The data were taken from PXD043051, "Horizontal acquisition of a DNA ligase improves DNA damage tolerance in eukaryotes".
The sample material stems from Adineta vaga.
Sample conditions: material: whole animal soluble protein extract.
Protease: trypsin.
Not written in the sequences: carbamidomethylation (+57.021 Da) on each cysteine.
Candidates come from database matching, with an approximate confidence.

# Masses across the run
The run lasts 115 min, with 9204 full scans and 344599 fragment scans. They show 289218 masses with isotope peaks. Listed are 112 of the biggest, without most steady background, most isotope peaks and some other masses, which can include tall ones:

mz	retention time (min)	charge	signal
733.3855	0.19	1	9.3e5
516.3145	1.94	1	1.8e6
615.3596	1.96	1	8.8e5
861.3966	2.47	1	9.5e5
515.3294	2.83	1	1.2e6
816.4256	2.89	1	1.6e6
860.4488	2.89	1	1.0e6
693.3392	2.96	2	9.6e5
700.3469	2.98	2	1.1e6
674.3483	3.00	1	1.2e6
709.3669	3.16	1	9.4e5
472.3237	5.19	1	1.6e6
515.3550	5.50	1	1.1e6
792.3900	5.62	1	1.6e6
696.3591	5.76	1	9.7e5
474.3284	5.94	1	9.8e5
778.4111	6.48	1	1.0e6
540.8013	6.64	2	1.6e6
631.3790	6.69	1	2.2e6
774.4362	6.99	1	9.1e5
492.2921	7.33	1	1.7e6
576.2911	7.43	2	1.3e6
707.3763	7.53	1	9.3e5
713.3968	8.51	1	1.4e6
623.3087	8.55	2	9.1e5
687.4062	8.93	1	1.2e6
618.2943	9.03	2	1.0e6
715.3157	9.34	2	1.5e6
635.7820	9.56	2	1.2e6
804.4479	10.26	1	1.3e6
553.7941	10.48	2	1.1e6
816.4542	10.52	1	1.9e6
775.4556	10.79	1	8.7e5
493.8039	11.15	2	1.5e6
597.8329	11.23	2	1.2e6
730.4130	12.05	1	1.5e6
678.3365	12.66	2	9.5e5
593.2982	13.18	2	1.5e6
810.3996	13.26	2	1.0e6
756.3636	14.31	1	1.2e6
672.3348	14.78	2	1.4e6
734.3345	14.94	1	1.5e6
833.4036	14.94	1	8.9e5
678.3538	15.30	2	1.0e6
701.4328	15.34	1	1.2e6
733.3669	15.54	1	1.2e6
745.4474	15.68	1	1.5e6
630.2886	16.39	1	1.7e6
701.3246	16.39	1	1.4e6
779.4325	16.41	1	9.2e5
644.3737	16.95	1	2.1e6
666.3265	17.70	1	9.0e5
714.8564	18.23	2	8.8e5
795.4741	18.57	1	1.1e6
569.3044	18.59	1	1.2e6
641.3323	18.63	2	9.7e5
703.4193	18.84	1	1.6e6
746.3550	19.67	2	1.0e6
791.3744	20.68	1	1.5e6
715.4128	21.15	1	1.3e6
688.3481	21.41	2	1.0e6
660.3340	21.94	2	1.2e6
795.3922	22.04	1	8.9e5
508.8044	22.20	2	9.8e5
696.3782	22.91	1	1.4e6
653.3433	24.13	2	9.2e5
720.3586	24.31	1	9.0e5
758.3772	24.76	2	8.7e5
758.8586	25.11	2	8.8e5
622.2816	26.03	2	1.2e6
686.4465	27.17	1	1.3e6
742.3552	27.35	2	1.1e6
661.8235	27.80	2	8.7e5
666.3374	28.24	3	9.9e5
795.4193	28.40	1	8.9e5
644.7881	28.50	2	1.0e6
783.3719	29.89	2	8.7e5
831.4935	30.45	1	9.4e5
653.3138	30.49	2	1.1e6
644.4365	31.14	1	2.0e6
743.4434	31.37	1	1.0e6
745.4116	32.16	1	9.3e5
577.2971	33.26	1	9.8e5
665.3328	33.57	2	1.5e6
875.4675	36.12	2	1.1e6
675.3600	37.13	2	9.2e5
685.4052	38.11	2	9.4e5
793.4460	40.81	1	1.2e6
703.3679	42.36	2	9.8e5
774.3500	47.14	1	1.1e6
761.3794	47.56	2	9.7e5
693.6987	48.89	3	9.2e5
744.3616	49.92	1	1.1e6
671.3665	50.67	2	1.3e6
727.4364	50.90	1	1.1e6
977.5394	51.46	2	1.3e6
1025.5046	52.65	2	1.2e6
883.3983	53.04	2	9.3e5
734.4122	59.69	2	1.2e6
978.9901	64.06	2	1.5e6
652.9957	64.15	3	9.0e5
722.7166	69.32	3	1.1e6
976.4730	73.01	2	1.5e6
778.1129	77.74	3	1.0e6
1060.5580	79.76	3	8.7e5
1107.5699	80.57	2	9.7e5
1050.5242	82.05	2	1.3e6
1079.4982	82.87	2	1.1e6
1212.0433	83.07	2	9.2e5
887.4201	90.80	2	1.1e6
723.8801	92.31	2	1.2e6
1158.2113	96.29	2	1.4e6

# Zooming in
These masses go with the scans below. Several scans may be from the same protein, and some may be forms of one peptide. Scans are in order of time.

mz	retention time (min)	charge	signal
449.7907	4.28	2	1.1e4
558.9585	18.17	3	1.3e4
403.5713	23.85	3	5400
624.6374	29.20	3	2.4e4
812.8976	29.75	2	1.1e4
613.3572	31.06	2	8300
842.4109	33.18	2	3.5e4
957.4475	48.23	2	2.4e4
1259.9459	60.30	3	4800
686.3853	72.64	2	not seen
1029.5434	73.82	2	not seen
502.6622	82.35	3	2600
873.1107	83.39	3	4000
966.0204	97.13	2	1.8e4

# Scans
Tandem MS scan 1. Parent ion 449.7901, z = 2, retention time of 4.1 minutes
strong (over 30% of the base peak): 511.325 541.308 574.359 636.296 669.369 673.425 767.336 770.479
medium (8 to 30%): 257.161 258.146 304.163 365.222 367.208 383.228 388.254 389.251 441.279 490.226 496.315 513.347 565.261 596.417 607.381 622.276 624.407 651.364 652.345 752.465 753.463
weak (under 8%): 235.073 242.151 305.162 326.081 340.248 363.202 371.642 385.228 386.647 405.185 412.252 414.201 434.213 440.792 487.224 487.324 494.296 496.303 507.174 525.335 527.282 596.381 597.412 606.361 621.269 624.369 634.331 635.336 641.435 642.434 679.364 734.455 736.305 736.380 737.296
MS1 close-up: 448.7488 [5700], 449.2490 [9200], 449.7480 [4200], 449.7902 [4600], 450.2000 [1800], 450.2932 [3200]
Candidates, best first:
1. KPVSVIQK	0.99
Protein: DNA ligase (QVE165_LOCUS19500, A0A814N380, Adineta steineri)
Fragment matches: 388.25 is y3+, 487.32 is y4+, 574.36 is y5+, 673.43 is y6+, 770.48 is y7+, 412.25 is b4+, 511.33 is b5+, 624.41 is b6+, 752.47 is b7+, 257.16 is y2-H2O+, 258.15 is y2-NH3+, 494.30 is b5-NH3+, 607.38 is b6-NH3+, 734.46 is b7-H2O+, 596.42 is a6+, 441.28 is precursor-NH3++, 242.15 is int(IQ), 383.23 is int(PVSV), 496.32 is int(PVSVI), 624.37 is int(PVSVIQ)

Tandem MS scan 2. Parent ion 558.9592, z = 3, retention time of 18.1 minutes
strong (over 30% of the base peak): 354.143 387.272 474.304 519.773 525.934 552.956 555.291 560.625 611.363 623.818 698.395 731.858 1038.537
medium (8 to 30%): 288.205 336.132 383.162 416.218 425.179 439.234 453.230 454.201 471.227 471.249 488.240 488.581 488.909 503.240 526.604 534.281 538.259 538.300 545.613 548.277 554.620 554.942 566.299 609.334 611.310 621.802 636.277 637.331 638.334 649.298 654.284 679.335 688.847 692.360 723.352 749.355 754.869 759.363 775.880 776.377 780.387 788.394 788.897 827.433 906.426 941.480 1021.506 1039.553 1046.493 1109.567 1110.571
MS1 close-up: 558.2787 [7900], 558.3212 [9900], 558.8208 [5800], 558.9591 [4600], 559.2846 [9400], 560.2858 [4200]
Candidates, best first:
1. VLSEHAPNESHSVIR	0.55
2. VLSEHPANESHSVIR	0.15
Two adjacent residues could be the other way round.
Fragment matches for the first candidate: 288.21 is y2+, 387.27 is y3+, 474.30 is y4+, 611.36 is y5+, 698.40 is y6+, 827.43 is y7+, 941.48 is y8+, 471.25 is y8++, 1038.54 is y9+, 519.77 is y9++, 1109.57 is y10+, 555.29 is y10++, 623.82 is y11++, 731.86 is y13++, 488.24 is y13+++, 788.39 is y14++, 525.93 is y14+++, 566.30 is b5+, 637.33 is b6+, 1021.51 is y9-NH3+, 679.34 is y12-H2O++, 723.35 is y13-NH3++, 548.28 is b5-H2O+, 1046.49 is b10-H2O+, 636.28 is b12-NH3++, 538.30 is a5+, 609.33 is a6+, 552.96 is precursor-H2O+++, 336.13 is int(SEH-H2O), 354.14 is int(SEH), 425.18 is int(SEHA), 788.90 is y14++ 13C, 1110.57 is y10+ 13C

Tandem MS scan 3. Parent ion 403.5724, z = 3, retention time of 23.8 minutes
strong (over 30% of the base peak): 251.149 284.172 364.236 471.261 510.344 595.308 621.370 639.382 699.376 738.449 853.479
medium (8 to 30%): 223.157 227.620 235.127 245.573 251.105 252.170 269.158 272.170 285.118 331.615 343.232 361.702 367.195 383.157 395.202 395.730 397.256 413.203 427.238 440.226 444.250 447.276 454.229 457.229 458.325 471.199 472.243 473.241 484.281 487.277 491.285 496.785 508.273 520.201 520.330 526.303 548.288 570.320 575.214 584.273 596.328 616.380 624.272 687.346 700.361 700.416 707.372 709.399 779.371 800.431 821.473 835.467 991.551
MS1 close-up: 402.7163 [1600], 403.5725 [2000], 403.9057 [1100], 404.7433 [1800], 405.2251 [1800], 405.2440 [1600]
Candidates, best first:
1. NIKDVELLHK	0.99
Protein: Amidase domain-containing protein (BJG266_LOCUS12654, A0A814CEX8, Adineta steineri)
Fragment matches: 284.17 is y2+, 397.26 is y3+, 510.34 is y4+, 639.38 is y5+, 738.45 is y6+, 853.48 is y7+, 427.24 is y7++, 491.29 is y8++, 471.26 is b4+, 570.32 is b5+, 699.38 is b6+, 621.37 is y5-H2O+, 835.47 is y7-H2O+, 454.23 is b4-NH3+, 227.62 is b4-NH3++, 223.16 is int(LH-CO), 251.15 is int(LH), 364.24 is int(LLH), 457.23 is int(DVEL), 472.24 is int(KDVE)

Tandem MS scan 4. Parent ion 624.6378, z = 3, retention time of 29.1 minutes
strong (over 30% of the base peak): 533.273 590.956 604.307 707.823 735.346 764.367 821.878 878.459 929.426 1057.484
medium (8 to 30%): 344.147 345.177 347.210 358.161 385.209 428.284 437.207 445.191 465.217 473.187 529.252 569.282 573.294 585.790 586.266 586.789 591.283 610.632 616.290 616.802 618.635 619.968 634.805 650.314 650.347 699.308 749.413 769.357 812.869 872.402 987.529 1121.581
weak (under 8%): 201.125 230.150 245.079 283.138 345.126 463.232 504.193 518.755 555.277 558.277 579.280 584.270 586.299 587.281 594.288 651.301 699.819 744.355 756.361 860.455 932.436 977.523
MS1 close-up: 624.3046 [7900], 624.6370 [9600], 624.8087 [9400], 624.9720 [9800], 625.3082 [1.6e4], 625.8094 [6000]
Candidates, best first: unassigned

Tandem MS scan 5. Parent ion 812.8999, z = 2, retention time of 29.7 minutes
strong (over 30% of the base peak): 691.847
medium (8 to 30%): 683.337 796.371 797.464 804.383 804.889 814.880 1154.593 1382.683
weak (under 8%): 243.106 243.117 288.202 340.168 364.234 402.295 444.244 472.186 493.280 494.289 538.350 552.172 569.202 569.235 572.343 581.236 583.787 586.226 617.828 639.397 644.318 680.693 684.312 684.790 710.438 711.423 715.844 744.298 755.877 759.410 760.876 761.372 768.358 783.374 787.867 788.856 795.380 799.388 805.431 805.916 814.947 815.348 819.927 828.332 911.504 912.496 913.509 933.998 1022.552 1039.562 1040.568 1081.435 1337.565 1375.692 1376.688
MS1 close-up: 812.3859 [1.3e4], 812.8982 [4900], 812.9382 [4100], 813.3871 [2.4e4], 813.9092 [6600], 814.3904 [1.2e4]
Candidates, best first:
1. NQPMDQNSATHLIR	0.99
Protein: PPM-type phosphatase domain-containing protein (EDS130_LOCUS19997, A0A814P5R0, Adineta ricciae)
Fragment matches: 288.20 is y2+, 538.35 is y4+, 639.40 is y5+, 710.44 is y6+, 797.46 is y7+, 911.50 is y8+, 1039.56 is y9+, 1154.59 is y10+, 1382.68 is y12+, 691.85 is y12++, 755.88 is y13++, 243.11 is b2+, 340.17 is b3+, 586.23 is b5+, 828.33 is b7+, 1337.57 is b12+, 1022.55 is y9-NH3+, 683.34 is y12-NH3++, 569.20 is b5-NH3+, 804.38 is precursor-NH3++, 364.23 is int(HLI), 472.19 is int(QPMD), 804.89 is precursor-NH3++ 13C, 1040.57 is y9+ 13C

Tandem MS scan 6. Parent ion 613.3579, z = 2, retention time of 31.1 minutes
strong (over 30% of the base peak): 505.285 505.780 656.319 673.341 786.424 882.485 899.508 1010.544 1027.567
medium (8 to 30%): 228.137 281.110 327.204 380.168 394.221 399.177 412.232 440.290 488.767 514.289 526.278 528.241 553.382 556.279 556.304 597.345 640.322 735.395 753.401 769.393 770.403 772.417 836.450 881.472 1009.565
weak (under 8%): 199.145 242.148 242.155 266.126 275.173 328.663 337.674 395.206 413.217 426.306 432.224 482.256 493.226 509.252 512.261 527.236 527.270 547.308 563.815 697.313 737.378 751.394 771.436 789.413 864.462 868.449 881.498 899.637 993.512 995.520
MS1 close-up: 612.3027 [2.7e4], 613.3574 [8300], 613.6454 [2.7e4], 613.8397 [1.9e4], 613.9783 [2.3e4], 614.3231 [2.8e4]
Candidates, best first:
1. VVQLIFNHQK	0.99
Protein: PPM-type phosphatase domain-containing protein (EDS130_LOCUS19997, A0A814P5R0, Adineta ricciae)
Fragment matches: 275.17 is y2+, 412.23 is y3+, 526.28 is y4+, 673.34 is y5+, 786.42 is y6+, 899.51 is y7+, 1027.57 is y8+, 514.29 is y8++, 563.82 is y9++, 199.15 is b2+, 327.20 is b3+, 440.29 is b4+, 553.38 is b5+, 394.22 is y3-H2O+, 395.21 is y3-NH3+, 509.25 is y4-NH3+, 656.32 is y5-NH3+, 328.66 is y5-NH3++, 769.39 is y6-NH3+, 882.49 is y7-NH3+, 1010.54 is y8-NH3+, 505.78 is y8-NH3++, 228.14 is int(VQ), 266.13 is int(HQ), 380.17 is int(NHQ), 399.18 is int(FNH), 512.26 is int(IFNH), 527.24 is int(FNHQ)

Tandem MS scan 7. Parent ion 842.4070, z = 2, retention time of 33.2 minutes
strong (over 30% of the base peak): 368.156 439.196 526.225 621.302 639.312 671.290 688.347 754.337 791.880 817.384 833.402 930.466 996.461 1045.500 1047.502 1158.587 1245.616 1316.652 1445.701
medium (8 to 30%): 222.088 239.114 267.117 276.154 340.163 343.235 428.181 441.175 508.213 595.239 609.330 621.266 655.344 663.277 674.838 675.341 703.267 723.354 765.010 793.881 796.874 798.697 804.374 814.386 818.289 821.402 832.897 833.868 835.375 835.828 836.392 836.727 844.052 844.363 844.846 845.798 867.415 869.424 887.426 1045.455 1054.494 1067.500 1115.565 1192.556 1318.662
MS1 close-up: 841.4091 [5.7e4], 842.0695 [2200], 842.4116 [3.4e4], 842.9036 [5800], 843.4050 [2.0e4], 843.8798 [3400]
Candidates, best first:
1. THEASIDLEANCPVK	0.99
Protein: PPM-type phosphatase domain-containing protein (EDS130_LOCUS19997, A0A814P5R0, Adineta ricciae)
Fragment matches: 343.24 is y3+, 688.35 is y6+, 817.38 is y7+, 930.47 is y8+, 1045.50 is y9+, 1158.59 is y10+, 1245.62 is y11+, 1316.65 is y12+, 1445.70 is y13+, 723.35 is y13++, 791.88 is y14++, 239.11 is b2+, 368.16 is b3+, 439.20 is b4+, 526.23 is b5+, 639.31 is b6+, 754.34 is b7+, 867.42 is b8+, 996.46 is b9+, 1067.50 is b10+, 671.29 is b12++, 508.21 is b5-H2O+, 621.30 is b6-H2O+, 340.16 is a3+, 833.40 is precursor-H2O++

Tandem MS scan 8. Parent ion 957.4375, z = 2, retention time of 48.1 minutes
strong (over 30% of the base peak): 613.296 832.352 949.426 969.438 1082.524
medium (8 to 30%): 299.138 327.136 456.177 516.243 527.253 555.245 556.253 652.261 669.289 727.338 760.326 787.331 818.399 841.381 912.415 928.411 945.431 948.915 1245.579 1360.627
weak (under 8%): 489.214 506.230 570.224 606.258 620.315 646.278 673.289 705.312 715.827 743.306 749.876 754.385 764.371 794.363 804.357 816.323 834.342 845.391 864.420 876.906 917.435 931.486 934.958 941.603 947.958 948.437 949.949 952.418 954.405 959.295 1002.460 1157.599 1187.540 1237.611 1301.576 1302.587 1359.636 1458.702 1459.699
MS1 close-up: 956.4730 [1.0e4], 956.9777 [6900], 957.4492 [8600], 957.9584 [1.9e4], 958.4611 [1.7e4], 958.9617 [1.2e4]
Candidates, best first:
1. YYEVNYLGANNPPEDR	0.99
Protein: PPM-type phosphatase domain-containing protein (EDS130_LOCUS19997, A0A814P5R0, Adineta ricciae)
Fragment matches: 516.24 is y4+, 613.30 is y5+, 727.34 is y6+, 841.38 is y7+, 912.42 is y8+, 969.44 is y9+, 1082.52 is y10+, 1245.58 is y11+, 1359.64 is y12+, 1458.70 is y13+, 327.14 is b2+, 456.18 is b3+, 555.25 is b4+, 669.29 is b5+, 832.35 is b6+, 945.43 is b7+, 1002.46 is b8+, 1187.54 is b10+, 1301.58 is b11+, 952.42 is y9-NH3+, 652.26 is b5-NH3+, 928.41 is b7-NH3+, 299.14 is a2+, 527.25 is a4+, 804.36 is a6+, 917.44 is a7+, 948.44 is precursor-H2O++, 948.92 is precursor-NH3++, 1302.59 is b11+ 13C, 1459.70 is y13+ 13C

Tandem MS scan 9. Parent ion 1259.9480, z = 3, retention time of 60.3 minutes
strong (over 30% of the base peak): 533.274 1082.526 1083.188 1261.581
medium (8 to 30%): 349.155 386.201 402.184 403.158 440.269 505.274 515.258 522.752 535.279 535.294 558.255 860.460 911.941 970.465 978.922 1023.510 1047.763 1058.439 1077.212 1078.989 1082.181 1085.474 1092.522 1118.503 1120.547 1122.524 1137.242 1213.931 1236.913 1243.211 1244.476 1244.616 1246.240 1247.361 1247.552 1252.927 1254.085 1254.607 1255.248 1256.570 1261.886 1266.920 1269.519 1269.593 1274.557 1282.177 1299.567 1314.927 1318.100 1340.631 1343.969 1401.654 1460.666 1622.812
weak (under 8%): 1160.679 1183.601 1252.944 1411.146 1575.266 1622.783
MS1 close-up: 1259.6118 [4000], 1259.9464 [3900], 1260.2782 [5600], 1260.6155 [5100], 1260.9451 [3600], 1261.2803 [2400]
Candidates, best first: no reliable match

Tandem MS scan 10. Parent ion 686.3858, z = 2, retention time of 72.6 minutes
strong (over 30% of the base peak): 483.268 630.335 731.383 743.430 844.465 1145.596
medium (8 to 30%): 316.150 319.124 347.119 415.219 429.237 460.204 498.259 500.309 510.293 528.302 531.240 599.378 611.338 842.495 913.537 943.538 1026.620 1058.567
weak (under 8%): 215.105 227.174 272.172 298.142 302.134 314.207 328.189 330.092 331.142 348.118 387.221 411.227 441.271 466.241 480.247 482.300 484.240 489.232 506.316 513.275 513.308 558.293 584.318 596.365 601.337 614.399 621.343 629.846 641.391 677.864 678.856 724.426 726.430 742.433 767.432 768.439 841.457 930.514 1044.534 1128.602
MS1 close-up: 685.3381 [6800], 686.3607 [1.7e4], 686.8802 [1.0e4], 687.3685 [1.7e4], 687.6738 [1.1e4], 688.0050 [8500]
Candidates, best first:
1. LLSDVLTFPNPR	0.99
Protein: PPM-type phosphatase domain-containing protein (EDS130_LOCUS19997, A0A814P5R0, Adineta ricciae)
Fragment matches: 272.17 is y2+, 483.27 is y4+, 630.34 is y5+, 731.38 is y6+, 844.47 is y7+, 943.54 is y8+, 1058.57 is y9+, 1145.60 is y10+, 629.85 is y11++, 227.17 is b2+, 314.21 is b3+, 429.24 is b4+, 528.30 is b5+, 641.39 is b6+, 742.43 is b7+, 466.24 is y4-NH3+, 411.23 is b4-H2O+, 510.29 is b5-H2O+, 724.43 is b7-H2O+, 500.31 is a5+, 677.86 is precursor-NH3++, 215.11 is int(DV), 298.14 is int(LSD-H2O), 302.13 is int(SDV), 316.15 is int(LSD), 328.19 is int(DVL), 415.22 is int(LSDV)

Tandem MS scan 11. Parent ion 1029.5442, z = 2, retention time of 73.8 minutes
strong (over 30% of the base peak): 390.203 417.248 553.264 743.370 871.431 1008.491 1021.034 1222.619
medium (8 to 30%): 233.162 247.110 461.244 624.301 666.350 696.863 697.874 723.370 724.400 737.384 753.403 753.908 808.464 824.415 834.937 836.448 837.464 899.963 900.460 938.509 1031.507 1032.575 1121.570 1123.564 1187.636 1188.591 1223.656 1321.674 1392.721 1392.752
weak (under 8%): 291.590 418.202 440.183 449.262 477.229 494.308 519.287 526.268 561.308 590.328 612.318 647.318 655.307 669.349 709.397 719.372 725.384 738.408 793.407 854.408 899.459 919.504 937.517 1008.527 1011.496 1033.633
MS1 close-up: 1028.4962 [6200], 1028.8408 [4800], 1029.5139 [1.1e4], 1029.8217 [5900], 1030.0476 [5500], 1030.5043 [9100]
Candidates, best first:
1. LFEYIAVTLHQPNDLER	0.99
Protein: PPM-type phosphatase domain-containing protein (EDS130_LOCUS19997, A0A814P5R0, Adineta ricciae)
Fragment matches: 417.25 is y3+, 743.37 is y6+, 871.43 is y7+, 1008.49 is y8+, 1121.57 is y9+, 1222.62 is y10+, 1321.67 is y11+, 1392.72 is y12+, 696.86 is y12++, 753.40 is y13++, 834.94 is y14++, 899.46 is y15++, 390.20 is b3+, 553.26 is b4+, 666.35 is b5+, 737.38 is b6+, 836.45 is b7+, 937.52 is b8+, 1187.64 is b10+, 854.41 is y7-NH3+, 719.37 is b6-H2O+, 919.50 is b8-H2O+, 1032.58 is b9-H2O+, 697.87 is b12-H2O++, 233.16 is a2+, 808.46 is a7+, 1021.03 is precursor-NH3++, 440.18 is int(FEY), 753.91 is y13++ 13C, 899.96 is y15++ 13C, 900.46 is y15++ 13C2

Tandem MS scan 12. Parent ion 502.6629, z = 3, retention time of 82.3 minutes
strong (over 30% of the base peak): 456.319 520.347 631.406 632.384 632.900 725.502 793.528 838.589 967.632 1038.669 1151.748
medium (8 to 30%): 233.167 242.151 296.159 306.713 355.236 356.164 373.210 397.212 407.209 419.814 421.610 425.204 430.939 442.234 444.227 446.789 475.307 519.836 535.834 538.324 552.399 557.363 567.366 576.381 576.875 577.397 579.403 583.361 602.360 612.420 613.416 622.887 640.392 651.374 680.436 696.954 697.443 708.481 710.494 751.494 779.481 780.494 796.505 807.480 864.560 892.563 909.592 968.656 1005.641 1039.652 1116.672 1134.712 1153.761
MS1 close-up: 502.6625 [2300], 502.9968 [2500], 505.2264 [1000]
Candidates, best first:
1. LLQLAEILRPVLK	0.99
Protein: G-protein coupled receptors family 1 profile domain-containing protein (EDS130_LOCUS13194, A0A814EC78, Adineta ricciae)
Fragment matches: 456.32 is y4+, 612.42 is y5+, 306.71 is y5++, 725.50 is y6+, 838.59 is y7+, 967.63 is y8+, 1038.67 is y9+, 519.84 is y9++, 1151.75 is y10+, 576.38 is y10++, 696.95 is y12++, 355.24 is b3+, 680.44 is b12++, 708.48 is y6-NH3+, 631.41 is y11-H2O++, 651.37 is b6-NH3+, 242.15 is int(LQ)

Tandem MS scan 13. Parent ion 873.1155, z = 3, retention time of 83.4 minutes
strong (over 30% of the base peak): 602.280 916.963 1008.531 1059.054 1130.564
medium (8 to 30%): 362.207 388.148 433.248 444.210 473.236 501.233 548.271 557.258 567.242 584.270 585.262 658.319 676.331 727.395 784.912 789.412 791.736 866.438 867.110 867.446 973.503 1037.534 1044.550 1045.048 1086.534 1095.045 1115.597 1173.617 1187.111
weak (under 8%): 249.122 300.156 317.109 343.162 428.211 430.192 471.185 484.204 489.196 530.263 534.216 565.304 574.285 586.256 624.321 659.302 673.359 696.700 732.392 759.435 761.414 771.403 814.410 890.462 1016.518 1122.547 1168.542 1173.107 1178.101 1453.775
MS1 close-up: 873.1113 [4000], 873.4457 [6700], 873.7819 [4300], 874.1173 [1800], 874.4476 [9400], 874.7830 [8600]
Candidates, best first:
1. ASNDLTPAVFDSHYNIITLEQLR	0.90
Protein: Uncharacterized protein (EDS130_LOCUS3575, A0A813R3C4, Adineta ricciae)
Fragment matches: 759.44 is y6+, 1008.53 is y17++, 1059.05 is y18++, 1115.60 is y19++, 1173.11 is y20++, 388.15 is b4+, 501.23 is b5+, 602.28 is b6+, 1016.52 is b10+, 866.44 is y14-NH3++, 484.20 is b5-NH3+, 584.27 is b6-H2O+, 473.24 is a5+, 574.29 is a6+, 867.11 is precursor-H2O+++, 867.45 is precursor-NH3+++, 317.11 is int(SND), 343.16 is int(NDL), 430.19 is int(SNDL), 444.21 is int(NDLT), 530.26 is int(PAVFD)

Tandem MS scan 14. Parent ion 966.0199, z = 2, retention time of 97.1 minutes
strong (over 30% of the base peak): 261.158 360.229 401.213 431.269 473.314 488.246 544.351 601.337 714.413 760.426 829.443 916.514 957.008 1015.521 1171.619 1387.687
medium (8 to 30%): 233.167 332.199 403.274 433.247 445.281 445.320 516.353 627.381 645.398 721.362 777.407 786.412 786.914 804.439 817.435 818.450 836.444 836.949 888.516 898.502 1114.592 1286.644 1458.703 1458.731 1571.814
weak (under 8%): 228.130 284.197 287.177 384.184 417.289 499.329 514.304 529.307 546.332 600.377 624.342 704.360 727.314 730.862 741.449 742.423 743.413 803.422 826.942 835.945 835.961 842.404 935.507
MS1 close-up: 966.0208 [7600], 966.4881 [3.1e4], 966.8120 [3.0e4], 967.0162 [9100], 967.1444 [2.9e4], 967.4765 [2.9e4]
Candidates, best first:
1. FLVLATDGVWDLLSPER	0.99
Protein: PPM-type phosphatase domain-containing protein (EDS130_LOCUS19997, A0A814P5R0, Adineta ricciae)
Fragment matches: 401.21 is y3+, 488.25 is y4+, 601.34 is y5+, 714.41 is y6+, 829.44 is y7+, 1015.52 is y8+, 1114.59 is y9+, 1171.62 is y10+, 1286.64 is y11+, 1387.69 is y12+, 1458.73 is y13+, 1571.81 is y14+, 786.41 is y14++, 835.95 is y15++, 261.16 is b2+, 360.23 is b3+, 473.31 is b4+, 544.35 is b5+, 645.40 is b6+, 760.43 is b7+, 817.44 is b8+, 916.51 is b9+, 384.18 is y3-NH3+, 721.36 is y13-NH3++, 777.41 is y14-H2O++, 826.94 is y15-H2O++, 627.38 is b6-H2O+, 742.42 is b7-H2O+, 898.50 is b9-H2O+, 233.17 is a2+, 445.32 is a4+, 516.35 is a5+, 888.52 is a9+, 957.01 is precursor-H2O++, 284.20 is int(VLA), 786.91 is y14++ 13C, 836.44 is y15++ 13C, 836.95 is y15++ 13C2

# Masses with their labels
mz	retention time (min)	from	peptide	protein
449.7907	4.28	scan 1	KPVSVIQK	DNA ligase (A0A814N380)
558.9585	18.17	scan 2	VLSEHAPNESHSVIR (uncertain)	-
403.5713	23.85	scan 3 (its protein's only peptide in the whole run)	NIKDVELLHK	Amidase domain-containing protein (A0A814CEX8) (rests on one peptide)
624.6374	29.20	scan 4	unassigned	-
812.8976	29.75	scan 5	NQPMDQNSATHLIR	PPM-type phosphatase domain-containing protein (A0A814P5R0)
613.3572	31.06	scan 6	VVQLIFNHQK	PPM-type phosphatase domain-containing protein (A0A814P5R0)
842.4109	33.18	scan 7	THEASIDLEANCPVK	PPM-type phosphatase domain-containing protein (A0A814P5R0)
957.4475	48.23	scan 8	YYEVNYLGANNPPEDR	PPM-type phosphatase domain-containing protein (A0A814P5R0)
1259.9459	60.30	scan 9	unassigned	-
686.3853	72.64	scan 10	LLSDVLTFPNPR	PPM-type phosphatase domain-containing protein (A0A814P5R0)
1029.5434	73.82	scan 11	LFEYIAVTLHQPNDLER	PPM-type phosphatase domain-containing protein (A0A814P5R0)
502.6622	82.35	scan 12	LLQLAEILRPVLK	G-protein coupled receptors family 1 profile domain-containing protein (A0A814EC78)
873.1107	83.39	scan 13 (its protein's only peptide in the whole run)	ASNDLTPAVFDSHYNIITLEQLR	Uncharacterized protein (A0A813R3C4) (rests on one peptide)
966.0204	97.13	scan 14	FLVLATDGVWDLLSPER	PPM-type phosphatase domain-containing protein (A0A814P5R0)

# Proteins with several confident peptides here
- Scans 5, 6, 7, 8, 10, 11 and 14: 7 peptides of PPM-type phosphatase domain-containing protein (EDS130_LOCUS19997, A0A814P5R0, Adineta ricciae). These scans cover residues 89-119, 154-170, 420-446, 483-496 and 511-522 of its 549 residues.